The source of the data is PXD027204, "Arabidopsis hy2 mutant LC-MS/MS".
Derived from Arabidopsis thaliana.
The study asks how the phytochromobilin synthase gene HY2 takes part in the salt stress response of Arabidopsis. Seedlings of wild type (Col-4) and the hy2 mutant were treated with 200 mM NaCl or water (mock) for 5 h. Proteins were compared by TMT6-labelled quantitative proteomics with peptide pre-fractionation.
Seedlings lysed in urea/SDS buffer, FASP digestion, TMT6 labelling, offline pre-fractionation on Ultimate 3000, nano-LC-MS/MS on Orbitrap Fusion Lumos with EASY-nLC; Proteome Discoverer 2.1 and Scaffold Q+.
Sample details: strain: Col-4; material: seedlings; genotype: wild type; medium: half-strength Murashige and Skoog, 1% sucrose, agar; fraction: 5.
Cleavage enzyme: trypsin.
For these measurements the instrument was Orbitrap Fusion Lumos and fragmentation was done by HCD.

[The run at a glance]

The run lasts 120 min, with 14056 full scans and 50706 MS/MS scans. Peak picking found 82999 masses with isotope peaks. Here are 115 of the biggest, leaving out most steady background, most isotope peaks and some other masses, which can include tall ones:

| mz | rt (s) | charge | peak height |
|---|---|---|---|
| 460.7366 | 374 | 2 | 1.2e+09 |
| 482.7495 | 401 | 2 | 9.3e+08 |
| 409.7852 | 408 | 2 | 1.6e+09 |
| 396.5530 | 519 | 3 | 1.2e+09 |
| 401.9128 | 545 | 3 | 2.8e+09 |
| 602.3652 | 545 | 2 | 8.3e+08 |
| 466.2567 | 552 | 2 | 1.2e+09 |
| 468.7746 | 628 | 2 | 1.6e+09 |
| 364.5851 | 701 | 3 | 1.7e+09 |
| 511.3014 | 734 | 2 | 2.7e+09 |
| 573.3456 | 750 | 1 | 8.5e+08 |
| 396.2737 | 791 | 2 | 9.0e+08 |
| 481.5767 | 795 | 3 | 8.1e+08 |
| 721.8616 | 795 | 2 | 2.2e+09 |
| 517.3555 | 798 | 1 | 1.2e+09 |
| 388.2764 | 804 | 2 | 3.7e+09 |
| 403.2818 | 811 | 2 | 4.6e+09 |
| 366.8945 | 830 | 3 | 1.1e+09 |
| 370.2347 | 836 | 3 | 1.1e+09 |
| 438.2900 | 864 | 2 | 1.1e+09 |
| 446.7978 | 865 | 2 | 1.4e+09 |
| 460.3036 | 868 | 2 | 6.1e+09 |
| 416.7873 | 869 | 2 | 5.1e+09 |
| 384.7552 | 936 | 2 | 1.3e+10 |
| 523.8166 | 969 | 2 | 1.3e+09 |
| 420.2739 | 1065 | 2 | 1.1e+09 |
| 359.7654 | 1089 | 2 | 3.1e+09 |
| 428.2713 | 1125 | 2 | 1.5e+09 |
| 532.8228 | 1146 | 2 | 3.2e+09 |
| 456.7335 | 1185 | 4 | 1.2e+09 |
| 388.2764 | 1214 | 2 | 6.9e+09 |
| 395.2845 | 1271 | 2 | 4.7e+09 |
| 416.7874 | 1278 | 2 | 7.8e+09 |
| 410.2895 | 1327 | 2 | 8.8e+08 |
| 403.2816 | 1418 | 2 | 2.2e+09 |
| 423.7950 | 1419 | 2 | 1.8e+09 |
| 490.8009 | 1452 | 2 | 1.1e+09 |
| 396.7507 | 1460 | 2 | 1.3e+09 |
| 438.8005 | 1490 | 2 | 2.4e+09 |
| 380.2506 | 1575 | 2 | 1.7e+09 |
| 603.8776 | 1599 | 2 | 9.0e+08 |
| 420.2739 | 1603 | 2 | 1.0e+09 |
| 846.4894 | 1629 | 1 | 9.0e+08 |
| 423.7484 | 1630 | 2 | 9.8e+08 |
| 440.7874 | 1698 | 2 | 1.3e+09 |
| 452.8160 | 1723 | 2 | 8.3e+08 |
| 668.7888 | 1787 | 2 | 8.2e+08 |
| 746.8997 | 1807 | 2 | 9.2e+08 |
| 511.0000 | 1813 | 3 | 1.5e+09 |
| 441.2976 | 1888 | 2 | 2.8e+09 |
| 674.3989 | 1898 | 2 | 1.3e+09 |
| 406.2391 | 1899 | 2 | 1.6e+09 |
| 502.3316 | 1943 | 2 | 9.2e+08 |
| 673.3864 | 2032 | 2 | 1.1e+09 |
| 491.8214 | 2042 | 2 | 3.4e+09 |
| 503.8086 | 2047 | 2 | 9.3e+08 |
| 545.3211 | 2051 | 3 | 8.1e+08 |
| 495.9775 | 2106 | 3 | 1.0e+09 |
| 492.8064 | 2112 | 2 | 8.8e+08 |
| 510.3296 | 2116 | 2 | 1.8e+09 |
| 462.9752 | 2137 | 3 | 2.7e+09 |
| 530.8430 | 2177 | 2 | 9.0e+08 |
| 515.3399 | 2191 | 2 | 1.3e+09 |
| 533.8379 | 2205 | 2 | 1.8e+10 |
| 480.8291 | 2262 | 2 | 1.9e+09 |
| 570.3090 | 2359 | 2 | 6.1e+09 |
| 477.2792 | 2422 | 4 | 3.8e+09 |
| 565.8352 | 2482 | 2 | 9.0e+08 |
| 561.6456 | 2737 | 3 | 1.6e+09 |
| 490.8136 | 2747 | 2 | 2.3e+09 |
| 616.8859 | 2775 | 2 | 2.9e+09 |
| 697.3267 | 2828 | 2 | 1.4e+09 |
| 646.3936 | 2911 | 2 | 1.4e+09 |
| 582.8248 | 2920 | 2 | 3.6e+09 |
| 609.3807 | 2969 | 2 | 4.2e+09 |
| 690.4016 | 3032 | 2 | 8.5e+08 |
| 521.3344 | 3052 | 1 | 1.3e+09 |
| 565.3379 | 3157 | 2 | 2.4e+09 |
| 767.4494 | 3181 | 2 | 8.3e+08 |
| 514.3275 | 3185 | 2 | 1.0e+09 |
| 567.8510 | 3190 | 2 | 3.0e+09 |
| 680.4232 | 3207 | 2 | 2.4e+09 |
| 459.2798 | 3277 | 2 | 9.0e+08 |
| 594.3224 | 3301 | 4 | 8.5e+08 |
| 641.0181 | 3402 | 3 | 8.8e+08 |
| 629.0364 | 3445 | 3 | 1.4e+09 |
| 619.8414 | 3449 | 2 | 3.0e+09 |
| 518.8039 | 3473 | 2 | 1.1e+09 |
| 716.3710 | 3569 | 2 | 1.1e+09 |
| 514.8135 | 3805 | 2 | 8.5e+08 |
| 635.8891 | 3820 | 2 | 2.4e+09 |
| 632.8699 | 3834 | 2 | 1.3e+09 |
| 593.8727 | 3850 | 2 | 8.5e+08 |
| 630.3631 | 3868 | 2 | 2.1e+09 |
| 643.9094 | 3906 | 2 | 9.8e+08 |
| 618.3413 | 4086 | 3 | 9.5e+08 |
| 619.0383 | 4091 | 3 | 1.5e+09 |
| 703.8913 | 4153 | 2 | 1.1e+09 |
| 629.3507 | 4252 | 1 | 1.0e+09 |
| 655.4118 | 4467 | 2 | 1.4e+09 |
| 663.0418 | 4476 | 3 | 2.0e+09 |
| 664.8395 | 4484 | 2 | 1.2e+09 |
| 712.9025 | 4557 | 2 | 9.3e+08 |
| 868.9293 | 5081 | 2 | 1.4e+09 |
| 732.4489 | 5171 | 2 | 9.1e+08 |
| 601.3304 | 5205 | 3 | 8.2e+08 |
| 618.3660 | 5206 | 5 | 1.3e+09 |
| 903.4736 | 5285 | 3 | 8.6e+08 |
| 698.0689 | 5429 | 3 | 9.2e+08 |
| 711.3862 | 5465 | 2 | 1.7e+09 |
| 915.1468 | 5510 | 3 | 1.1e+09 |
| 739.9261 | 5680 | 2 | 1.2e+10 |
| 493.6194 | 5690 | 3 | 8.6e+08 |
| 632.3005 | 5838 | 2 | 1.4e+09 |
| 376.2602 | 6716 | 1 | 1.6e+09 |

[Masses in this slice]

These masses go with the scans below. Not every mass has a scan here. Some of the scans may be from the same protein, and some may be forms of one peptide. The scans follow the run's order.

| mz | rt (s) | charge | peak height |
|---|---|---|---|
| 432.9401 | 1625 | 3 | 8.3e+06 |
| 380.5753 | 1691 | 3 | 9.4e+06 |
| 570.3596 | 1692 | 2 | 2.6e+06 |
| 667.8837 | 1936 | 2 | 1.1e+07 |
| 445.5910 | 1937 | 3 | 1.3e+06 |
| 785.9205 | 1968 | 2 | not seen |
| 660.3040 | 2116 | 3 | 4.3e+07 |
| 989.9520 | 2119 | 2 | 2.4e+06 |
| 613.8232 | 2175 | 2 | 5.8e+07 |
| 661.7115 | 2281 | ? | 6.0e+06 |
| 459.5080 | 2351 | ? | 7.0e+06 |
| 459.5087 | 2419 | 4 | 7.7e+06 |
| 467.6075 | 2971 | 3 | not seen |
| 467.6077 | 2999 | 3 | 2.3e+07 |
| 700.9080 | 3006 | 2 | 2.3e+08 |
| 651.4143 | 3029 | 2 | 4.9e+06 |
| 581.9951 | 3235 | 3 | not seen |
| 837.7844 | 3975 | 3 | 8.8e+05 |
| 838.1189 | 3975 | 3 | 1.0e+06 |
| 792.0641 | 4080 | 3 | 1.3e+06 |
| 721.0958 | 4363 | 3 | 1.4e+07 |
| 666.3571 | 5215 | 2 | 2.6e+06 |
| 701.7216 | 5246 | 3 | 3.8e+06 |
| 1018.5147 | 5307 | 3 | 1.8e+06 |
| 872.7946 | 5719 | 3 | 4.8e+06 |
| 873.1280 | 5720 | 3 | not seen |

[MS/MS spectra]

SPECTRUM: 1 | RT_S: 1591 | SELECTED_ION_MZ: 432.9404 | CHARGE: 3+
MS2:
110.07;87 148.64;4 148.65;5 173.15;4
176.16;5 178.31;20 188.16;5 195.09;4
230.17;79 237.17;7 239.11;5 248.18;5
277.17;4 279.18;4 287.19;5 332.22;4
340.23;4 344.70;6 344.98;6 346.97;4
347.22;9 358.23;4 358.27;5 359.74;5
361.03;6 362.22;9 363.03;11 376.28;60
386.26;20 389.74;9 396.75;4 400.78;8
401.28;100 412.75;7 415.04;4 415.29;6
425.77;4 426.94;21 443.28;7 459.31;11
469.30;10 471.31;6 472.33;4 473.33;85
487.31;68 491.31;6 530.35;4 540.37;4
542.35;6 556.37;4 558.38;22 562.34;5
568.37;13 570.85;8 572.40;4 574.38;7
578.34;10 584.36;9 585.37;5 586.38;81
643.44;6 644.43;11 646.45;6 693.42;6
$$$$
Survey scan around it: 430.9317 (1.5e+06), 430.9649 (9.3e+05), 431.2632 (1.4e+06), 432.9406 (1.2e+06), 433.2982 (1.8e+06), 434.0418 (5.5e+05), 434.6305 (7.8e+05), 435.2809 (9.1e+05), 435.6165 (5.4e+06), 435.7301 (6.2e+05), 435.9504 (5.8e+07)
Putative peptide: (+229.16)-GVTVHTPK(+229.16) (confident, 99%)
Identified fragments: 110.07 imm(H), 473.33 y2, 586.38 b4, 230.17 cleaved tag, 487.31 b3, 376.28 y1, 558.38 a4, 426.94 p-H2O+++, 386.26 b2, 568.37 b4-H2O, 459.31 a3, 469.30 b3-H2O, 347.22 y4-H2O++, 362.22 b5++, 574.38 y3, 237.17 y2++, 412.75 b6++, 693.42 y4-H2O, 358.27 a2, 239.11 int(HT), 287.19 b1, 556.37 y3-H2O, 279.18 y3-NH3++, 396.75 y5-H2O++

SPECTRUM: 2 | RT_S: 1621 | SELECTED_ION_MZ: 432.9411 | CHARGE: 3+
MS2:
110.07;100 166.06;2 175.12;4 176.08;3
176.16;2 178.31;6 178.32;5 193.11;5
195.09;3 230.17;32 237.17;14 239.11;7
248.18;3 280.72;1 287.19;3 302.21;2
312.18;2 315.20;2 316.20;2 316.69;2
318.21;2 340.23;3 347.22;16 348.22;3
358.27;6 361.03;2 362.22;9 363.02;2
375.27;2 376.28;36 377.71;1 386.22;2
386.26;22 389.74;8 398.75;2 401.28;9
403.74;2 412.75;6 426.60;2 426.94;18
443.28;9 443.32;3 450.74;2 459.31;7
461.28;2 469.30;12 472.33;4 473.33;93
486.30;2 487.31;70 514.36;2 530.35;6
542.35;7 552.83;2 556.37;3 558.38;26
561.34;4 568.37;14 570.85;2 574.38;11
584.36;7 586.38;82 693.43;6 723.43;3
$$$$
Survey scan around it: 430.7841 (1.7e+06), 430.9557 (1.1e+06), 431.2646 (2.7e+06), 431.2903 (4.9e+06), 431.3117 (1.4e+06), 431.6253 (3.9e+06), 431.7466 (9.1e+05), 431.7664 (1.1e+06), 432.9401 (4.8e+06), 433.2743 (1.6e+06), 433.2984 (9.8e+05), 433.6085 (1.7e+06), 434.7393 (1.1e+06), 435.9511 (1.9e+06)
Same precursor as scan 1. Shared peaks include that scan's b3, b4, b5++, b6++, y1, y2, y2++ and y3.
Putative peptide: (+229.16)-GVTVHTPK(+229.16) (confident, 99%)
Identified fragments: 110.07 imm(H), 473.33 y2, 586.38 b4, 487.31 b3, 376.28 y1, 230.17 cleaved tag, 558.38 a4, 386.26 b2, 426.94 p-H2O+++, 347.22 y4-H2O++, 237.17 y2++, 568.37 b4-H2O, 469.30 b3-H2O, 574.38 y3, 362.22 b5++, 459.31 a3, 239.11 int(HT), 693.43 y4-H2O, 358.27 a2, 412.75 b6++, 556.37 y3-H2O, 287.19 b1, 723.43 b5, 461.28 b7++, 403.74 b6-H2O++

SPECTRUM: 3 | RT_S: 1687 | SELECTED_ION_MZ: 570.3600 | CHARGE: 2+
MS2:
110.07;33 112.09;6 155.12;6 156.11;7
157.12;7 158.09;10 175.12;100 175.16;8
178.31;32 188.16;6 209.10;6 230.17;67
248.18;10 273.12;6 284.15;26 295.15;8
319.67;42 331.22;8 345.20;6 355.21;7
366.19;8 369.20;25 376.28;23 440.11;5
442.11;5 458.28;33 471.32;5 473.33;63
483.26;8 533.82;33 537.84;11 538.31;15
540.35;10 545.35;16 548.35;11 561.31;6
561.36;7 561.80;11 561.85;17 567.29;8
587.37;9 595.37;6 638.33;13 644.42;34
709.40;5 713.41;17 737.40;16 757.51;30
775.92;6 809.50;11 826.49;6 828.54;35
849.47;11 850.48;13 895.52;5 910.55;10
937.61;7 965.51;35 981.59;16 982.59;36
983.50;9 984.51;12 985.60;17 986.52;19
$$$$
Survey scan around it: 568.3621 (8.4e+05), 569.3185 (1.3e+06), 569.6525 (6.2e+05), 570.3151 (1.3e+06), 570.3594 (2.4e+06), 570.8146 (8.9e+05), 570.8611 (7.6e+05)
Putative peptide: (+229.16)-TTLVIAHR (leaning, 65%); (+229.16)-TTIVIAHR (doubtful, 30%)
Identified fragments (top candidate): 175.12 y1, 230.17 cleaved tag, 828.54 b6, 644.42 b4, 110.07 imm(H), 757.51 b5, 561.85 p-NH3++, 545.35 b3, 809.50 y7, 158.09 y1-NH3, 331.22 b1, 295.15 y2-NH3, 366.19 y3-NH3, 561.36 p-H2O++, 112.09 imm(R-NH3), 595.37 y5

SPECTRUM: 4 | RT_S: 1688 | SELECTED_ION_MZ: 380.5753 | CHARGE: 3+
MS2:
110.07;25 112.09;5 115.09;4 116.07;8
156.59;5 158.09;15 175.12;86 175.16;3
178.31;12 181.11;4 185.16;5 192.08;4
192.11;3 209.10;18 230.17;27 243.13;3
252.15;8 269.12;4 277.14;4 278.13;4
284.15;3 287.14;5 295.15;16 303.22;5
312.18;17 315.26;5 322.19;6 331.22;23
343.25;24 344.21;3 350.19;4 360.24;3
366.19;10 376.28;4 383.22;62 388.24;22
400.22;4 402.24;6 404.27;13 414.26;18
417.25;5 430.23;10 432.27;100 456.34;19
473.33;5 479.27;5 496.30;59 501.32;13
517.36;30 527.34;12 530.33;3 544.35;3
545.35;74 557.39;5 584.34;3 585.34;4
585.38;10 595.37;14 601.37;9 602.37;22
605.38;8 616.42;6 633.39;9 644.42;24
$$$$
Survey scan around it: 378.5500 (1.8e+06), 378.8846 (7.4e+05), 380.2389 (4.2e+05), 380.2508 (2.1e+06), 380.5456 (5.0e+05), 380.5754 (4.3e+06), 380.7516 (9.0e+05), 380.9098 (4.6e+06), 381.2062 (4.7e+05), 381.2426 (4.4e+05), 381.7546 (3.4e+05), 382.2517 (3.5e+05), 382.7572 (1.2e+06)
Putative peptide: (+229.16)-TTLVIAHR (leaning, 65%); (+229.16)-TTIVIAHR (doubtful, 35%)
Identified fragments (top candidate): 432.27 b2, 175.12 y1, 545.35 b3, 383.22 y3, 496.30 y4, 517.36 a3, 230.17 cleaved tag, 110.07 imm(H), 644.42 b4, 331.22 b1, 414.26 b2-H2O, 209.10 int(AH), 312.18 y2, 295.15 y2-NH3, 158.09 y1-NH3, 595.37 y5, 404.27 a2, 527.34 b3-H2O, 366.19 y3-NH3, 616.42 a4, 322.19 int(IAH), 156.59 y2++, 303.22 a1, 479.27 y4-NH3, 112.09 imm(R-NH3), 181.11 int(AH-CO), 192.11 y3++

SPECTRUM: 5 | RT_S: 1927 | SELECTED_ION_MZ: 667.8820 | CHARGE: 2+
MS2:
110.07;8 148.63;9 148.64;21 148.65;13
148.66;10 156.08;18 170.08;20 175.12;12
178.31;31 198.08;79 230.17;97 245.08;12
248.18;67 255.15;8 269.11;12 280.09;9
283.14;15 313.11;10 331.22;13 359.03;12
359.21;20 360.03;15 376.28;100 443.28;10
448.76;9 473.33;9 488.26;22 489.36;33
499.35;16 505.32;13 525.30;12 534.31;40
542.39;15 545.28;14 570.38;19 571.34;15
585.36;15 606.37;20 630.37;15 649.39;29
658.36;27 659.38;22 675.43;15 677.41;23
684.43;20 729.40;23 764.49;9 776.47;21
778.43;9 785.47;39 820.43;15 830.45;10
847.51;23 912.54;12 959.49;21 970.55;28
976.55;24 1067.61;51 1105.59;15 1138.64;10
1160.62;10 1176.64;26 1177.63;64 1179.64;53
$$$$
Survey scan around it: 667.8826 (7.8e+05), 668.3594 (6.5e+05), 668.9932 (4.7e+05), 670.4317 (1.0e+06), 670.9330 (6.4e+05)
Putative peptide: (+229.16)-EEGLATEK(+229.16) (confident, 99%)
Identified fragments: 376.28 y1, 230.17 cleaved tag, 658.36 b4, 976.55 y7, 847.51 y6, 729.40 b5, 677.41 y4, 488.26 b2, 959.49 b7, 606.37 y3, 359.21 b1, 630.37 a4, 545.28 b3, 505.32 y2, 331.22 a1, 830.45 b6

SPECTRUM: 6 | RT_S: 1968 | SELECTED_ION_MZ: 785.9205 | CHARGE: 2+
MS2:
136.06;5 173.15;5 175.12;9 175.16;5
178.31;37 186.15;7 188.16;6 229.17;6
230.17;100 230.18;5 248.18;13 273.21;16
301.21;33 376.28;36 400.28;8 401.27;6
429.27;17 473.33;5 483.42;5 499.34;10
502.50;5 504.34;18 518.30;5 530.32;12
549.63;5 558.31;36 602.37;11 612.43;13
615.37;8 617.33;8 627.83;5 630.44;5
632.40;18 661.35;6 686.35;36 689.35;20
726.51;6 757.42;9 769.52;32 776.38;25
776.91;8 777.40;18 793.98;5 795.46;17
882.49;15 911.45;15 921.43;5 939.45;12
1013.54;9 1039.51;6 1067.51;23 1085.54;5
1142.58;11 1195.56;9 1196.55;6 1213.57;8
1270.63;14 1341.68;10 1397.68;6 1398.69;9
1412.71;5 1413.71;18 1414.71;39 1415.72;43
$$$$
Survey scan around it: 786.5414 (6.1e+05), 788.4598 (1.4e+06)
Putative peptide: (+229.16)-AQEMSYQQK(+229.16) (confident, 99%)
Identified fragments: 230.17 cleaved tag, 558.31 b3, 376.28 y1, 301.21 b1, 776.38 b5, 1067.51 b7, 689.35 b4, 632.40 y3, 504.34 y2, 777.40 p-NH3++, 429.27 b2, 795.46 y4, 273.21 a1, 882.49 y5, 911.45 a6, 1270.63 y8, 939.45 b6, 530.32 a3, 1142.58 y7, 1195.56 b8, 776.91 p-H2O++, 615.37 y3-NH3, 1039.51 a7, 401.27 a2, 661.35 a4, 921.43 b6-H2O

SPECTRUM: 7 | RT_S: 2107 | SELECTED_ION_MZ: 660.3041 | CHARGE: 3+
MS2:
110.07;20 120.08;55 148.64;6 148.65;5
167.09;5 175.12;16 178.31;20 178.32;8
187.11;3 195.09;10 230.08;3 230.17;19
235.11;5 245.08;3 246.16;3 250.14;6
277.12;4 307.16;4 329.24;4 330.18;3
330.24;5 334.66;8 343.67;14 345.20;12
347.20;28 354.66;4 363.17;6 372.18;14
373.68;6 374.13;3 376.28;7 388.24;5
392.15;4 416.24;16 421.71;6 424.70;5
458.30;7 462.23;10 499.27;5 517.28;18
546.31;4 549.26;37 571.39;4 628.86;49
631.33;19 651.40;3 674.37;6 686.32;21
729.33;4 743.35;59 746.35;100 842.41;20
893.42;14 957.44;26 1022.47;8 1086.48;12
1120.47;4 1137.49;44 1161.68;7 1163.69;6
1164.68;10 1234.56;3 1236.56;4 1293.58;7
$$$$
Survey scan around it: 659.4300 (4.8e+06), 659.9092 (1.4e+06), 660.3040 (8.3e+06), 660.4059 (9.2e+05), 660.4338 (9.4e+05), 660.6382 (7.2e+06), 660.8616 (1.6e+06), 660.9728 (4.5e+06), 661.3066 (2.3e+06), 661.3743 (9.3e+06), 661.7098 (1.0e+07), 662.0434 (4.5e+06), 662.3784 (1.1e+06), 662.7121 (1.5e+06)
Putative peptide: (+229.16)-DATNDFEDVGHSDTAR (confident, 99%)
Identified fragments: 746.35 b5, 743.35 y7, 120.08 imm(F), 1137.49 b8, 549.26 y5, 347.20 y3, 957.44 y9, 686.32 y6, 110.07 imm(H), 842.41 y8, 631.33 b4, 230.17 cleaved tag, 517.28 b3, 175.12 y1, 416.24 b2, 343.67 y6++, 372.18 y7++, 893.42 b6, 345.20 b1, 1086.48 y10, 195.09 int(GH), 462.23 y4, 334.66 y6-H2O++, 1022.47 b7, 1293.58 b10, 421.71 y8++, 363.17 y7-H2O++, 499.27 b3-H2O, 167.09 int(GH-CO), 388.24 a2, 1120.47 b8-NH3, 729.33 b5-NH3, 277.12 int(FE), 1236.56 b9, 392.15 int(DFE), 230.08 int(ND), 246.16 y2, 374.13 int(DFE-H2O), 245.08 int(ED), 330.18 y3-NH3

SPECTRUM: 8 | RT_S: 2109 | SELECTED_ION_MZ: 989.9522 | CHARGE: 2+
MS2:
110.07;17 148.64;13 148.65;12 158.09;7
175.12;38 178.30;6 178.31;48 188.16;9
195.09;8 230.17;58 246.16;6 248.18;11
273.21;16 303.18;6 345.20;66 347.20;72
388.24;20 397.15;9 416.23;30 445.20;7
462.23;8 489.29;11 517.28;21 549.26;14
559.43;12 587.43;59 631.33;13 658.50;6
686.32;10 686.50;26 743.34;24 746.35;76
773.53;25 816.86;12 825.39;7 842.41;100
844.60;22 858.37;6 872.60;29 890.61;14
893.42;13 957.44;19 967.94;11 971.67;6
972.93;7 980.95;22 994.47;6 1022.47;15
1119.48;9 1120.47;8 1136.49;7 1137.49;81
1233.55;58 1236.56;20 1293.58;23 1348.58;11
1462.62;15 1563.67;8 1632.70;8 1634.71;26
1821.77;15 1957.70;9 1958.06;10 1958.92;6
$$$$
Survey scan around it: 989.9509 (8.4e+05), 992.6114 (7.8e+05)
Same neutral mass as scan 7, in a different charge state and at about the same time. The peaks in common include scan 7's y2, y3, y4, y5, y6, y7, y8 and y9.
Putative peptide: (+229.16)-DATNDFEDVGHSDTAR (confident, 99%)
Identified fragments: 842.41 y8, 1137.49 b8, 746.35 b5, 347.20 y3, 345.20 b1, 230.17 cleaved tag, 1233.55 y11, 175.12 y1, 416.23 b2, 1634.71 y15, 743.34 y7, 1293.58 b10, 980.95 p-H2O++, 517.28 b3, 1236.56 b9, 388.24 a2, 957.44 y9, 110.07 imm(H), 1462.62 y13, 1022.47 b7, 549.26 y5, 631.33 b4, 893.42 b6, 816.86 b13++, 489.29 a3, 1348.58 y12, 686.32 y6, 1119.48 b8-H2O, 397.15 int(GHSD), 1563.67 y14, 1120.47 b8-NH3, 1632.70 b13, 462.23 y4, 195.09 int(GH), 158.09 y1-NH3, 445.20 y4-NH3, 825.39 y8-NH3, 994.47 a7, 246.16 y2, 858.37 b14-H2O++

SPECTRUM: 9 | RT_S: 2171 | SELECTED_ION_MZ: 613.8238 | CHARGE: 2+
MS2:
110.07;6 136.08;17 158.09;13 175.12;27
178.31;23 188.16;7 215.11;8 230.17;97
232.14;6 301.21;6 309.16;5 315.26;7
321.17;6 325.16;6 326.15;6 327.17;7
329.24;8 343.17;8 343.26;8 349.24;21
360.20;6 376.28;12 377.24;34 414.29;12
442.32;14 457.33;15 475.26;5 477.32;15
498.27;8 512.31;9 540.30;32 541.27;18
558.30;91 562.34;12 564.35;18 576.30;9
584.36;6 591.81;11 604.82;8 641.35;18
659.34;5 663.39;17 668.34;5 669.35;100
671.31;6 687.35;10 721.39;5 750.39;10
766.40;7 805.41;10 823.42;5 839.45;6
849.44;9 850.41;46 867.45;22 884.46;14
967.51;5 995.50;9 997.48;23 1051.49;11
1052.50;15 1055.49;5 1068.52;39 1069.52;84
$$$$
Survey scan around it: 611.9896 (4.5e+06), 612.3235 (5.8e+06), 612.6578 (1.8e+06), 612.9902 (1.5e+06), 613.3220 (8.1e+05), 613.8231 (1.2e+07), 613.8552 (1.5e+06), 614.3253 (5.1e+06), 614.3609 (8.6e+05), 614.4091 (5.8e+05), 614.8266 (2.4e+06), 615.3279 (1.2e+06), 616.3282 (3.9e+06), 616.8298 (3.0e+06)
Putative peptide: (+229.16)-FYEPTQGR (confident, 99%)
Identified fragments: 669.35 b3, 230.17 cleaved tag, 558.30 y5, 850.41 y7, 377.24 b1, 540.30 b2, 175.12 y1, 867.45 b5, 349.24 a1, 641.35 a3, 541.27 y5-NH3, 136.08 imm(Y), 158.09 y1-NH3, 687.35 y6, 995.50 b6, 512.31 a2, 849.44 b5-H2O, 604.82 p-H2O++, 215.11 y2-NH3, 343.17 y3-NH3, 327.17 int(PTQ), 766.40 b4, 360.20 y3, 232.14 y2, 839.45 a5, 967.51 a6, 309.16 int(PTQ-H2O)

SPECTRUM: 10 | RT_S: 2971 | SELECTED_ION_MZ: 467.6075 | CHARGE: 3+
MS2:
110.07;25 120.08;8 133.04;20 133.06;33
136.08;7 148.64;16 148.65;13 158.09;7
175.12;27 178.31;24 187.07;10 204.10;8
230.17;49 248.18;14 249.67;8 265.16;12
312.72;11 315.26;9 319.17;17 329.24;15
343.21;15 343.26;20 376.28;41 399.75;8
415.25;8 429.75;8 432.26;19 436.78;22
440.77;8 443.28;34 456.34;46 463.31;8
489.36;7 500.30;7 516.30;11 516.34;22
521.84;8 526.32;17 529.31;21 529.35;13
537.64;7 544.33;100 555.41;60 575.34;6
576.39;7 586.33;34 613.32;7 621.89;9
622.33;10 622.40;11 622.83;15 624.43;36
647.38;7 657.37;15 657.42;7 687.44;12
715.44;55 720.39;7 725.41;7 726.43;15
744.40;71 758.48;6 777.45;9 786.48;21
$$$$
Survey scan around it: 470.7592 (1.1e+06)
Putative peptide: (+229.16)-VNTISAGPLGSR (confident, 99%)
Identified fragments: 544.33 b3, 744.40 y8, 230.17 cleaved tag, 586.33 y6, 443.28 b2, 175.12 y1, 516.34 a3, 529.31 y5, 432.26 y4, 319.17 y3, 526.32 b3-H2O, 329.24 b1, 657.37 y7, 726.43 b5-H2O, 265.16 y5++, 158.09 y1-NH3, 657.42 b4

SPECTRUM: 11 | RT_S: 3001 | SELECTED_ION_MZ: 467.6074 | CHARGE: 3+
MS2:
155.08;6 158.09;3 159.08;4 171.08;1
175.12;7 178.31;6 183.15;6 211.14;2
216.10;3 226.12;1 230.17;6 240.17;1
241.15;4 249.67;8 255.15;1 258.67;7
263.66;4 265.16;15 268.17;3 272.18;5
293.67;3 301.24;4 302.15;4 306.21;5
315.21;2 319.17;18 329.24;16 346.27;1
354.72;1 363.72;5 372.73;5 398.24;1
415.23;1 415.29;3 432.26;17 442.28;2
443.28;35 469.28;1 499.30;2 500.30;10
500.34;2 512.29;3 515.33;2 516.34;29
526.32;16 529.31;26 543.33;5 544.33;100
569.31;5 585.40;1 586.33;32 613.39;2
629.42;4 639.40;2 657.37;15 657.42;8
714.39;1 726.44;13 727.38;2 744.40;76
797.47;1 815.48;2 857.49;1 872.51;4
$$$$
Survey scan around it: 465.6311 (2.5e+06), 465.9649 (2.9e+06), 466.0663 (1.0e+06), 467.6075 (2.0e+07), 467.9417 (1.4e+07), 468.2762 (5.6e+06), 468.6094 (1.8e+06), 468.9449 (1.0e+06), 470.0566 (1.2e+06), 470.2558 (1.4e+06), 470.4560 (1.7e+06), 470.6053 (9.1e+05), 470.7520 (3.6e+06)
Same precursor as scan 10. The peaks in common include scan 10's y1, y3, y4, y5, y5++, y6, y7 and y8.
Putative peptide: (+229.16)-VNTISAGPLGSR (confident, 99%)
Identified fragments: 544.33 b3, 744.40 y8, 443.28 b2, 586.33 y6, 516.34 a3, 529.31 y5, 319.17 y3, 432.26 y4, 526.32 b3-H2O, 329.24 b1, 657.37 y7, 265.16 y5++, 726.44 b5-H2O, 657.42 b4, 175.12 y1, 230.17 cleaved tag, 183.15 int(PL-CO), 155.08 int(GP), 569.31 y6-NH3, 872.51 b7, 301.24 a1, 159.08 int(SA), 302.15 y3-NH3, 629.42 a4, 512.29 y5-NH3, 268.17 int(GPL), 293.67 y6++, 158.09 y1-NH3, 415.29 a2, 216.10 int(NT), 211.14 int(PL), 815.48 b6, 727.38 y8-NH3, 639.40 b4-H2O, 415.23 y4-NH3, 797.47 b6-H2O, 226.12 int(AGP), 857.49 y9

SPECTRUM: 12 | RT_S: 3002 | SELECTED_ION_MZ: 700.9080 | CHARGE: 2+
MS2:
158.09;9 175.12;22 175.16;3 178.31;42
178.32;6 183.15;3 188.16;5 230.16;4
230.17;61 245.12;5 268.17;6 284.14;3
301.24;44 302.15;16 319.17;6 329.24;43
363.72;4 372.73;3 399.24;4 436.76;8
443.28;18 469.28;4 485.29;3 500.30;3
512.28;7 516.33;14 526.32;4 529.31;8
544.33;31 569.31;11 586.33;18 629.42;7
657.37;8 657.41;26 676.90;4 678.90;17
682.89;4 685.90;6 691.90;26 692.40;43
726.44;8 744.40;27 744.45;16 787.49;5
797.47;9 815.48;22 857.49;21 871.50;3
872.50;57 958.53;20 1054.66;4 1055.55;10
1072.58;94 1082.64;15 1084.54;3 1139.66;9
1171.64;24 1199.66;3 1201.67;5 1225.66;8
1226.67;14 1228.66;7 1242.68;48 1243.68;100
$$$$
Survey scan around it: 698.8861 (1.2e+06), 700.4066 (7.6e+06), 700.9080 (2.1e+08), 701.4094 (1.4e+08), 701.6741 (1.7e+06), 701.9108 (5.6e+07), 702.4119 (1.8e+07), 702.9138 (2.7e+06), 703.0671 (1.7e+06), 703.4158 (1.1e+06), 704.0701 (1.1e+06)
Same neutral mass as scan 10, in a different charge state. The peaks in common include scan 10's b3, b4, y1, y3, y5, y6, y7 and y8.
Putative peptide: (+229.16)-VNTISAGPLGSR (confident, 99%)
Identified fragments: 1072.58 y11, 230.17 cleaved tag, 872.50 b7, 301.24 a1, 692.40 p-NH3++, 329.24 b1, 544.33 b3, 744.40 y8, 657.41 b4, 691.90 p-H2O++, 175.12 y1, 815.48 b6, 857.49 y9, 958.53 y10, 586.33 y6, 443.28 b2, 744.45 b5, 302.15 y3-NH3, 1082.64 b9, 516.33 a3, 569.31 y6-NH3, 1055.55 y11-NH3, 158.09 y1-NH3, 797.47 b6-H2O, 1139.66 b10, 726.44 b5-H2O, 657.37 y7, 529.31 y5, 512.28 y5-NH3, 629.42 a4, 268.17 int(GPL), 319.17 y3, 245.12 y2-NH3, 787.49 a6, 526.32 b3-H2O

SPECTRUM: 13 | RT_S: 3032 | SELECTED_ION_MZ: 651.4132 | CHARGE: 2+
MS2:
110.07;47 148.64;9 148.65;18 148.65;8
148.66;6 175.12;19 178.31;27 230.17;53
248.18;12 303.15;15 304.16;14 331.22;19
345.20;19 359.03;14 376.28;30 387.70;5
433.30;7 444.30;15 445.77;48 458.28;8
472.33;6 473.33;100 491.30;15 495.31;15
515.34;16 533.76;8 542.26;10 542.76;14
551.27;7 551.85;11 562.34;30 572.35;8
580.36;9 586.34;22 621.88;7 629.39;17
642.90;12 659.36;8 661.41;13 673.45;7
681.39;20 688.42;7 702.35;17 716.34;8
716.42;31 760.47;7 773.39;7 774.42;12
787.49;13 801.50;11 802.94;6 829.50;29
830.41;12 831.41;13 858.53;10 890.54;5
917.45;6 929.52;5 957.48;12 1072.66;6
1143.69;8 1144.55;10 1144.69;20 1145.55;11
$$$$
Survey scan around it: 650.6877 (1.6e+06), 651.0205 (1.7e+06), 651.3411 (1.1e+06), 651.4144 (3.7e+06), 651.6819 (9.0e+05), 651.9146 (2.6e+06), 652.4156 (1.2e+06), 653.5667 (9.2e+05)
Putative peptide: (+229.16)-TLANSIPK(+229.16) (confident, 99%)
Identified fragments: 473.33 y2, 230.17 cleaved tag, 716.42 b5, 376.28 y1, 829.50 b6, 331.22 b1, 629.39 b4, 515.34 b3, 444.30 b2, 787.49 y5, 642.90 p-NH3++, 801.50 a6, 858.53 y6, 673.45 y4, 688.42 a5
Likely interfering peptide: (+229.16)-DVEEAGSTTAVVADK(+229.16) (3+, m/z 650.69): 491.30 y2, 562.34 y3, 661.41 y4, 702.35 b4, 760.47 y5, 773.39 b5, 830.41 b6, 917.45 b7

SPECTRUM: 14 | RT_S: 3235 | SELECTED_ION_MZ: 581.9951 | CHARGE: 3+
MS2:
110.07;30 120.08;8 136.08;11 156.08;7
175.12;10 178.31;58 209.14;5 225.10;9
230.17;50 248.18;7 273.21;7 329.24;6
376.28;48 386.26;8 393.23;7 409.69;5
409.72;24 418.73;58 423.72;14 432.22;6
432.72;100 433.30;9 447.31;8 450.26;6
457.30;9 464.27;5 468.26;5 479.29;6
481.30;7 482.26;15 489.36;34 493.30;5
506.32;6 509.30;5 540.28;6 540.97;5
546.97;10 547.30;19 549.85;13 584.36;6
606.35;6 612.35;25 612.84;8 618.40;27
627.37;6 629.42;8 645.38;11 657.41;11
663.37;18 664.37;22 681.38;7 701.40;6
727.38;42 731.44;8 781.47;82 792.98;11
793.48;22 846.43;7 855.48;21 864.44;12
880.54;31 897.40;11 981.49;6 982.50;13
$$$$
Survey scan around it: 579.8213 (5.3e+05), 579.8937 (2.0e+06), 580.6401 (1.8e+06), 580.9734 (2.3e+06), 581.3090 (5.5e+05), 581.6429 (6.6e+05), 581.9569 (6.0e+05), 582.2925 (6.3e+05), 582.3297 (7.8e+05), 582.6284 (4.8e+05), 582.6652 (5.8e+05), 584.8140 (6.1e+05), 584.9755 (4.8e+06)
Putative peptide: (+229.16)-VGPEN(+0.98)HVYELK(+229.16) (confident, 99%)
Identified fragments: 432.72 b6++, 781.47 y4, 230.17 cleaved tag, 376.28 y1, 727.38 b5, 489.36 y2, 880.54 y5, 110.07 imm(H), 618.40 y3, 612.35 b4, 482.26 b7++, 423.72 b6-H2O++, 864.44 b6, 136.08 imm(Y), 386.26 b2, 846.43 b6-H2O, 329.24 b1, 584.36 a4, 509.30 y6++

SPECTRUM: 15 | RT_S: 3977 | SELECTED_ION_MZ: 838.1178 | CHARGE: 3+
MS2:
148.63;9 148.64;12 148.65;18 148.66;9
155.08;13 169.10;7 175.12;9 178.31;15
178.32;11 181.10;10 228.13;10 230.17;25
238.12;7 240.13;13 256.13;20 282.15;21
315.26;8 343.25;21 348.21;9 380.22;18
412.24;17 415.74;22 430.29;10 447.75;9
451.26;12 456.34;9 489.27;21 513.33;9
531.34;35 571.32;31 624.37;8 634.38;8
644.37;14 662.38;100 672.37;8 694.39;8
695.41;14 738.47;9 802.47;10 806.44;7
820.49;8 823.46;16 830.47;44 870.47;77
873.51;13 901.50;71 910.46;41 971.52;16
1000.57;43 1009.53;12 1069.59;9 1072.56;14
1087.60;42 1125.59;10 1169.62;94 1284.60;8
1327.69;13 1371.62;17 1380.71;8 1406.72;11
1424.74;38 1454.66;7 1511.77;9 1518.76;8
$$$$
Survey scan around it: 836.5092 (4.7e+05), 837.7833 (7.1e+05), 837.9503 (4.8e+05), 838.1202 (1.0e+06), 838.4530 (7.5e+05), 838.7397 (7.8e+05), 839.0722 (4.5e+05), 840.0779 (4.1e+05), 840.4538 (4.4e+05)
Putative peptide: (+229.16)-SLTMPAAVSPGTPTTPTTPTTPR picked at isotope +1 (confident, 98%)
Identified fragments: 662.38 b4, 1169.62 y11, 870.47 y8, 901.50 b7, 830.47 b6, 1000.57 b8, 1087.60 b9, 1424.74 y14, 531.34 b3, 571.32 y5, 230.17 cleaved tag, 256.13 int(PGT), 971.52 y9, 1072.56 y10, 644.37 b4-H2O, 873.51 a7, 1327.69 y13, 240.13 int(PAA), 155.08 int(PG), 1406.72 y14-H2O, 802.47 a6, 430.29 b2, 175.12 y1, 513.33 b3-H2O, 1511.77 y15, 1069.59 b9-H2O, 672.37 y6, 634.38 a4, 169.10 int(PA), 238.12 int(PGT-H2O)

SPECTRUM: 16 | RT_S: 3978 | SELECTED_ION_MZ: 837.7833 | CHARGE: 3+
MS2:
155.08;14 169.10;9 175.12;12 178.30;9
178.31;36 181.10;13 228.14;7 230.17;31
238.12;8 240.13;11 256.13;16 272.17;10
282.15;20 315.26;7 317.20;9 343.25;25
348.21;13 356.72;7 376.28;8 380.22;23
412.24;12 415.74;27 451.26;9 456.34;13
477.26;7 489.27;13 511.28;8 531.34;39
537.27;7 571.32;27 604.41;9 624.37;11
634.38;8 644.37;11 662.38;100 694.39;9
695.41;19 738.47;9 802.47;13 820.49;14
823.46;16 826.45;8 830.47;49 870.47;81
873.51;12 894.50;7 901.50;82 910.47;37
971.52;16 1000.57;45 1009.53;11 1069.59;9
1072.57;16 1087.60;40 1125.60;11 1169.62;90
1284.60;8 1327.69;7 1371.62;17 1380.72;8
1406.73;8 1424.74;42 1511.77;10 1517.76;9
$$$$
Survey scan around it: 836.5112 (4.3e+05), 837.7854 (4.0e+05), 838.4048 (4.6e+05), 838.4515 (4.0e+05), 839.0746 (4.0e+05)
Putative peptide: (+229.16)-SLTMPAAVSPGTPTTPTTPTTPR (confident, 99%)
Identified fragments: 662.38 b4, 1169.62 y11, 901.50 b7, 870.47 y8, 830.47 b6, 1000.57 b8, 1424.74 y14, 1087.60 b9, 531.34 b3, 230.17 cleaved tag, 571.32 y5, 1072.57 y10, 971.52 y9, 256.13 int(PGT), 155.08 int(PG), 802.47 a6, 175.12 y1, 873.51 a7, 644.37 b4-H2O, 240.13 int(PAA), 1511.77 y15, 272.17 y2, 1069.59 b9-H2O, 169.10 int(PA), 317.20 b1, 238.12 int(PGT-H2O), 1406.73 y14-H2O, 634.38 a4, 477.26 y9-H2O++, 1327.69 y13

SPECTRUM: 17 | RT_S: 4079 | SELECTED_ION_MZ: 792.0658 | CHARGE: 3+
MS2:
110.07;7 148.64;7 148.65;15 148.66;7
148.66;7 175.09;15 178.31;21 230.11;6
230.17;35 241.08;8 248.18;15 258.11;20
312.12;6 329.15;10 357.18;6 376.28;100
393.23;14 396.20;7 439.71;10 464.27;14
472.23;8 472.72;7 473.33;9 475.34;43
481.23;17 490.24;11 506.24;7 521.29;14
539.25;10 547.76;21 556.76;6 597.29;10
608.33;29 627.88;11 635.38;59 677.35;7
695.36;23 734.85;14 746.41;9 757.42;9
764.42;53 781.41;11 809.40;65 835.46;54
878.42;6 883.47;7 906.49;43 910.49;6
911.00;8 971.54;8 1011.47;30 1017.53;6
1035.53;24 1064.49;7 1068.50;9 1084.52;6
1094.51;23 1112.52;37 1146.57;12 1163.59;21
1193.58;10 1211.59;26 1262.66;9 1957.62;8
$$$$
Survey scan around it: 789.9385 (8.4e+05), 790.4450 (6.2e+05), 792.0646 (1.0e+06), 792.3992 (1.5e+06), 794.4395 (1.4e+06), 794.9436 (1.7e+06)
Putative peptide: (+229.16)-YAGSSNW(+15.99)TVQEAAEC(+57.02)VK(+229.16) (fairly confident, 90%)
Identified fragments: 376.28 y1, 809.40 b6, 635.38 y3, 835.46 y5, 764.42 y4, 906.49 y6, 475.34 y2, 1112.52 b8, 230.17 cleaved tag, 1011.47 b7, 608.33 b4, 1211.59 b9, 1035.53 y7, 695.36 b5, 1094.51 b8-H2O, 1163.59 y8, 258.11 int(QE), 464.27 b2, 393.23 b1, 521.29 b3, 1146.57 y8-NH3, 781.41 a6, 329.15 int(QEA), 1193.58 b9-H2O, 746.41 y4-H2O, 1262.66 y9, 677.35 b5-H2O, 357.18 int(VQE), 1084.52 a8, 230.11 int(QE-CO), 1017.53 y7-H2O

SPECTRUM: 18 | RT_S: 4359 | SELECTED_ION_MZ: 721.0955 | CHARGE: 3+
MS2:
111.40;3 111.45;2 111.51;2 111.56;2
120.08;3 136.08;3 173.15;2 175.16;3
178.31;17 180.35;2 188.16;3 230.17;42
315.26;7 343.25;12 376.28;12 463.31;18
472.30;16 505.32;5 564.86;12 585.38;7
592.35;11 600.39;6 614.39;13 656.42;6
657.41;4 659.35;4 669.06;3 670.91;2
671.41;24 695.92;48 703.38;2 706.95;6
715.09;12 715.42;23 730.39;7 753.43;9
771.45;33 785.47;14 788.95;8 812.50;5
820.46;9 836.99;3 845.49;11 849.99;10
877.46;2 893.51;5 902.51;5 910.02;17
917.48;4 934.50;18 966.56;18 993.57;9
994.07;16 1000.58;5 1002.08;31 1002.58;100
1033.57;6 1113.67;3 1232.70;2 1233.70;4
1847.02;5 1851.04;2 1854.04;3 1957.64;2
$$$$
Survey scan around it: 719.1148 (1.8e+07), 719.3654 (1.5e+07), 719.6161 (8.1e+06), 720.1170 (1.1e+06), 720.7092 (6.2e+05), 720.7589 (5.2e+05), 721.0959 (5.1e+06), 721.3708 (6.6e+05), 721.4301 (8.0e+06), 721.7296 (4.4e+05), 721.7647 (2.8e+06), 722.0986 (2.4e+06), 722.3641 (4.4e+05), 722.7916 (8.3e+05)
Putative peptide: (+229.16)-LELADK(+229.16)VNVEESK(+229.16) (confident, 99%)
Identified fragments: 695.92 y8++, 230.17 cleaved tag, 771.45 b5, 671.41 b8++, 715.42 p-NH3+++, 463.31 y2, 934.50 y6, 910.02 y12++, 472.30 b2, 785.47 b10++, 614.39 b7++, 376.28 y1, 564.86 b6++, 343.25 b1, 715.09 p-H2O+++, 592.35 y3, 845.49 y11++, 849.99 b11++, 820.46 y5, 753.43 y9++, 788.95 y10++, 585.38 b3, 315.26 a1, 1033.57 y7, 656.42 b4, 893.51 b12++, 657.41 int(LADK(+229.16)), 917.48 y6-NH3, 703.38 y4-H2O

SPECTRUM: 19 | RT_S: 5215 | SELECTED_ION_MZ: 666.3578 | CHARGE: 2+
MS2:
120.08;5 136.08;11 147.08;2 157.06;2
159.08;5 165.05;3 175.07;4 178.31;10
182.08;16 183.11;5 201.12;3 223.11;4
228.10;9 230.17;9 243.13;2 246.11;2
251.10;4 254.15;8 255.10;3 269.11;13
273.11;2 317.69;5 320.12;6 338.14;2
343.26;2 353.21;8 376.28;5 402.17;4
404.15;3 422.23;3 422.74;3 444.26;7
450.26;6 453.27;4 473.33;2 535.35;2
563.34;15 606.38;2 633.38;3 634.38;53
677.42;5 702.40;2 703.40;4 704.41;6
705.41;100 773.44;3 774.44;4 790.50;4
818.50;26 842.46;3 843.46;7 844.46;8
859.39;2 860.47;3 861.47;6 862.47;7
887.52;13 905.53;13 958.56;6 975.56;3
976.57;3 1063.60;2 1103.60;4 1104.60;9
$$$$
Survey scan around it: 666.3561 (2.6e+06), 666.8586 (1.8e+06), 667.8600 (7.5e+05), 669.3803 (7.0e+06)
Putative peptide: (+229.16)-GYLAAISASSY (confident, 99%)
Identified fragments: 705.41 b5, 634.38 b4, 818.50 b6, 182.08 y1, 563.34 b3, 887.52 b7-H2O, 269.11 y2, 905.53 b7, 136.08 imm(Y), 230.17 cleaved tag, 228.10 int(SAS-H2O), 450.26 b2, 958.56 b8-H2O, 183.11 int(IS-H2O), 677.42 a5, 159.08 int(SA), 251.10 y2-H2O, 175.07 int(SS), 790.50 a6, 976.57 b8, 201.12 int(IS), 1063.60 b9, 147.08 int(SS-CO), 535.35 a3, 246.11 int(SAS), 338.14 y3-H2O, 157.06 int(SS-H2O), 606.38 a4

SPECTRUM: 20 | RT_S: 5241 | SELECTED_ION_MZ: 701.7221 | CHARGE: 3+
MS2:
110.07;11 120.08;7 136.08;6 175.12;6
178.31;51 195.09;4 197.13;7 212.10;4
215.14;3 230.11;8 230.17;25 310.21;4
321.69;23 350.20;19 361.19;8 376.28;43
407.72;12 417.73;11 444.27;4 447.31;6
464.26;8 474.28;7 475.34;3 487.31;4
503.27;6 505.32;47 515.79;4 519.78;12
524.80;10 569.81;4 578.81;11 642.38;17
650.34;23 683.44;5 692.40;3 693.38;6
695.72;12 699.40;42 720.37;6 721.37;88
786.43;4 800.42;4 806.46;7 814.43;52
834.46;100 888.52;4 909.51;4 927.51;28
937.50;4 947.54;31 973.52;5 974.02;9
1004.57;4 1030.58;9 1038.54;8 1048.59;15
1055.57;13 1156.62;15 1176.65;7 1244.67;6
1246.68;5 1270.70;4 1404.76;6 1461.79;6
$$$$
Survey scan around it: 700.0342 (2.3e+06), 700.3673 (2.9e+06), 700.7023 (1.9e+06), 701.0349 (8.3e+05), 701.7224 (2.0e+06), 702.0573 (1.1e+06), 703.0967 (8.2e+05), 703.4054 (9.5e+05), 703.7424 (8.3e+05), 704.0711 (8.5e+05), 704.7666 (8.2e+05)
Putative peptide: (+229.16)-GESFALLTQLDGHEK(+229.16) (confident, 99%)
Identified fragments: 834.46 b6, 721.37 b5, 814.43 y5, 505.32 y2, 376.28 y1, 699.40 y4, 947.54 b7, 927.51 y6, 230.17 cleaved tag, 650.34 b4, 321.69 y3++, 350.20 y4++, 642.38 y3, 1048.59 b8, 1156.62 y8, 1055.57 y7, 695.72 p-H2O+++, 519.78 y7-NH3++, 407.72 y5++, 578.81 y8++, 110.07 imm(H), 1030.58 b8-H2O, 464.26 y6++, 230.11 int(TQ), 1038.54 y7-NH3, 1176.65 b9, 120.08 imm(F), 197.13 int(LT-H2O), 806.46 a6, 693.38 a5, 1404.76 b11, 1461.79 b12, 503.27 b3, 569.81 y8-H2O++, 195.09 int(GH), 487.31 y2-H2O, 212.10 int(TQ-H2O), 215.14 int(LT)

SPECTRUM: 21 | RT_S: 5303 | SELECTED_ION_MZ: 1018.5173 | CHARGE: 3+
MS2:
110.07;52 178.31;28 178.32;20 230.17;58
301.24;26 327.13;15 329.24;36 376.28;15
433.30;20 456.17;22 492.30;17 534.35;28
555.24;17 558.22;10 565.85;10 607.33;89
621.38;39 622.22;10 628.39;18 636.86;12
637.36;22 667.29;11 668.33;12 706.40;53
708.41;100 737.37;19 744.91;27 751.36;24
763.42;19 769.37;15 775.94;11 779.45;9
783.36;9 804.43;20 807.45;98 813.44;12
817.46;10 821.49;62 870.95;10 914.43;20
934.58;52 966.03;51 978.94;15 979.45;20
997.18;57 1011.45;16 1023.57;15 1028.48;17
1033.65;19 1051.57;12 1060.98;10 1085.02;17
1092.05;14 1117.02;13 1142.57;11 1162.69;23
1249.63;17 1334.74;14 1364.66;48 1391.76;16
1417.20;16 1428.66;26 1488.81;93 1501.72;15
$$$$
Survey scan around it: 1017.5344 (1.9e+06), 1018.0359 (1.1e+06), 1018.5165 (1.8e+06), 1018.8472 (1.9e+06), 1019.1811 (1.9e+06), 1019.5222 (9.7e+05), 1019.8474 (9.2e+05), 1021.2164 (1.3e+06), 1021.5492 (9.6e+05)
Putative peptide: (+229.16)-VYDVTPFM(+15.99)DDHPGGDEVLLSSTGK(+229.16) (confident, 99%)
Identified fragments: 708.41 y5, 807.45 b5, 1488.81 y13, 607.33 b3, 821.49 y6, 230.17 cleaved tag, 997.18 p-CH4SO+++, 706.40 b4, 934.58 y7, 110.07 imm(H), 1364.66 b10-CH4SO, 621.38 y4, 329.24 b1, 534.35 y3, 744.91 y13++, 1428.66 b10, 301.24 a1, 1162.69 y9, 456.17 int(PGGDE), 804.43 y14-H2O++, 433.30 y2, 1033.65 y8, 555.24 int(PGGDEV), 492.30 b2, 1249.63 b9-CH4SO, 1391.76 y12, 1023.57 a7, 376.28 y1, 327.13 int(PGGD), 1501.72 b11-CH4SO, 1334.74 y11, 1117.02 b18++, 813.44 y14++, 1051.57 b7, 622.22 int(PFM(+15.99)DD), 870.95 y15++, 783.36 b11++, 779.45 a5

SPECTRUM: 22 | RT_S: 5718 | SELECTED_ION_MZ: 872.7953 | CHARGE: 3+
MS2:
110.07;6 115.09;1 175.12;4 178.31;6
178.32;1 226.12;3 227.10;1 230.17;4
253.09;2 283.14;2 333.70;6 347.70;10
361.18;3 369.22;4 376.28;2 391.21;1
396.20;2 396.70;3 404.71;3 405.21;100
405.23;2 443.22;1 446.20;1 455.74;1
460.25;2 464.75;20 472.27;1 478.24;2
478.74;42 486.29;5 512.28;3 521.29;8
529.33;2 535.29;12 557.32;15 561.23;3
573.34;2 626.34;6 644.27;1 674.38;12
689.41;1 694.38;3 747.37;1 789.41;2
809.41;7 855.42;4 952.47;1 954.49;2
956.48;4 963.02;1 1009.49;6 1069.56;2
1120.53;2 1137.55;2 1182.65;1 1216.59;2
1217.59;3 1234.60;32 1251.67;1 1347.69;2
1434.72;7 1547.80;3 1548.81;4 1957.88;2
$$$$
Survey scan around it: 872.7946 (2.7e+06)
Putative peptide: (+229.16)-AANAHDFIISLPQGYDTLVGER (confident, 99%)
Identified fragments: 405.21 b6++, 478.74 b7++, 1234.60 y11, 557.32 b4, 535.29 b8++, 674.38 y6, 347.70 b5++, 809.41 b6, 1434.72 y13, 1009.49 y9, 110.07 imm(H), 626.34 b10-H2O++, 486.29 b3, 956.48 b7, 175.12 y1, 230.17 cleaved tag, 1548.81 y14 isotope, 361.18 y3, 1547.80 y14, 226.12 int(PQ), 1217.59 y11-NH3, 561.23 int(PQGYD), 396.70 b6-NH3++, 694.38 b5, 1069.56 b8, 789.41 y7, 529.33 a4, 1120.53 y10-NH3, 1137.55 y10, 1347.69 y12, 460.25 y4, 1216.59 y11-H2O, 253.09 int(HD), 573.34 y5, 283.14 int(PQG), 396.20 b6-H2O++, 446.20 int(PQGY), 1251.67 b10-H2O, 952.47 y8, 443.22 y4-NH3, 1182.65 b9

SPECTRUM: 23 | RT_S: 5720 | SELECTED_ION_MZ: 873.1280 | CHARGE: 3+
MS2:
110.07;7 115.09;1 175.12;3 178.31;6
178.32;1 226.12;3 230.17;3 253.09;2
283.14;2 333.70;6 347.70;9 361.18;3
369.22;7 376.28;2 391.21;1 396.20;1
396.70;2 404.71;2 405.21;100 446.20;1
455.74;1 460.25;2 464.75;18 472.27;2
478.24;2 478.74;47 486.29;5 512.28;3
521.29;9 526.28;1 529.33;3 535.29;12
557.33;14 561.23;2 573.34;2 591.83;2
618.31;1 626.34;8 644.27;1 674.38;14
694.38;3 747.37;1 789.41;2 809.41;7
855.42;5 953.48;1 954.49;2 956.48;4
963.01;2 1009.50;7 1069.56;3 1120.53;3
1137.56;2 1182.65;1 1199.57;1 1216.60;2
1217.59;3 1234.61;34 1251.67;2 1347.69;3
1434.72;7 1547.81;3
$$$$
Putative peptide: (+229.16)-AANAHDFIISLPQGYDTLVGER picked at isotope +1 (confident, 99%)
Identified fragments: 405.21 b6++, 478.74 b7++, 1234.61 y11, 557.33 b4, 674.38 y6, 535.29 b8++, 347.70 b5++, 626.34 b10-H2O++, 809.41 b6, 1434.72 y13, 110.07 imm(H), 1009.50 y9, 486.29 b3, 956.48 b7, 1547.81 y14, 230.17 cleaved tag, 175.12 y1, 361.18 y3, 226.12 int(PQ), 1069.56 b8, 1217.59 y11-NH3, 694.38 b5, 1347.69 y12, 529.33 a4, 1120.53 y10-NH3, 1137.56 y10, 253.09 int(HD), 789.41 y7, 1216.60 y11-H2O, 561.23 int(PQGYD), 396.70 b6-NH3++, 283.14 int(PQG), 460.25 y4, 573.34 y5, 591.83 b9++, 1251.67 b10-H2O, 446.20 int(PQGY), 1182.65 b9, 526.28 b8-H2O++, 396.20 b6-H2O++, 953.48 y17-NH3++

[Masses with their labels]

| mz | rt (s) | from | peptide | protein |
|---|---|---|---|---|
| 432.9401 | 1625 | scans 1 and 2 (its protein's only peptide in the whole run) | (+229.16)-GVTVHTPK(+229.16) | At1g76200 (rests on one peptide) |
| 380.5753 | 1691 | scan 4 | (+229.16)-TTLVIAHR (I or L uncertain) | ABCB28 (or a close relative) |
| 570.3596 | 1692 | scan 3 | (+229.16)-TTLVIAHR (I or L uncertain) | ABCB28 (or a close relative) |
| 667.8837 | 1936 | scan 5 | (+229.16)-EEGLATEK(+229.16) | P23-1 |
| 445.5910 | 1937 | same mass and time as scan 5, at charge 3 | (+229.16)-EEGLATEK(+229.16) | P23-1 |
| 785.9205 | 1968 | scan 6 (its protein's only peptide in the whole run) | (+229.16)-AQEMSYQQK(+229.16) | IAN8 (rests on one peptide) |
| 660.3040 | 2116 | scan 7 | (+229.16)-DATNDFEDVGHSDTAR | CYTB5-E |
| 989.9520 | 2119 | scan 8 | (+229.16)-DATNDFEDVGHSDTAR | CYTB5-E |
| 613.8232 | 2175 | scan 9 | (+229.16)-FYEPTQGR | ABCB28 |
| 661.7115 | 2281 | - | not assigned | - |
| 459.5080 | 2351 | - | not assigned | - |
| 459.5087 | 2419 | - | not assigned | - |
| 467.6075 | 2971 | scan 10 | (+229.16)-VNTISAGPLGSR | MOD1 |
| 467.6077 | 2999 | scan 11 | (+229.16)-VNTISAGPLGSR | MOD1 |
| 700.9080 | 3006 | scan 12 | (+229.16)-VNTISAGPLGSR | MOD1 |
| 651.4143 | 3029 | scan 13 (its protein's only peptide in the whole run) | (+229.16)-TLANSIPK(+229.16) | MOS2 (rests on one peptide) |
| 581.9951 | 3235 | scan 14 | (+229.16)-VGPEN(+0.98)HVYELK(+229.16) | P23-1 |
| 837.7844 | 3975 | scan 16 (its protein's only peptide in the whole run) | (+229.16)-SLTMPAAVSPGTPTTPTTPTTPR | DRM1 (rests on one peptide) |
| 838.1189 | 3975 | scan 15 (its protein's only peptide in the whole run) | (+229.16)-SLTMPAAVSPGTPTTPTTPTTPR picked at isotope +1 | DRM1 (rests on one peptide) |
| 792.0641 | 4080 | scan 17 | (+229.16)-YAGSSNW(+15.99)TVQEAAEC(+57.02)VK(+229.16) | MOD1 |
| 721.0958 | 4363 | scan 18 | (+229.16)-LELADK(+229.16)VNVEESK(+229.16) | P23-1 |
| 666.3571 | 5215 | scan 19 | (+229.16)-GYLAAISASSY | MOD1 |
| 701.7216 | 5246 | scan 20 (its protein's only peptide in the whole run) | (+229.16)-GESFALLTQLDGHEK(+229.16) | ZFWD2 (rests on one peptide) |
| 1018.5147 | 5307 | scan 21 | (+229.16)-VYDVTPFM(+15.99)DDHPGGDEVLLSSTGK(+229.16) | CYTB5-E |
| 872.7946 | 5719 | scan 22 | (+229.16)-AANAHDFIISLPQGYDTLVGER | ABCB28 |
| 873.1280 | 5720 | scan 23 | (+229.16)-AANAHDFIISLPQGYDTLVGER picked at isotope +1 | ABCB28 |

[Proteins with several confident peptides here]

- Scans 3, 4, 9, 22 and 23: 3 peptides of ABC transporter B family member 28 (ABCB28, Q8LPQ6). These scans cover residues 521-528, 586-607 and 661-668 of its 714 residues. 1 of the peptides could also come from a close relative.
- Scans 5, 14 and 18: 3 peptides of Co-chaperone protein p23-1 (P23-1, Q8L7U4). These scans cover residues 44-67 and 220-227 of its 241 residues.
- Scans 7, 8 and 21: 2 peptides of Cytochrome b5 isoform E (CYTB5-E, Q42342). These scans cover residues 30-69 of its 134 residues.
- Scans 10, 11, 12, 17 and 19: 3 peptides of Enoyl-[acyl-carrier-protein] reductase [NADH], chloroplastic (MOD1, Q9SLA8). These scans cover residues 184-200, 230-240 and 304-315 of its 390 residues.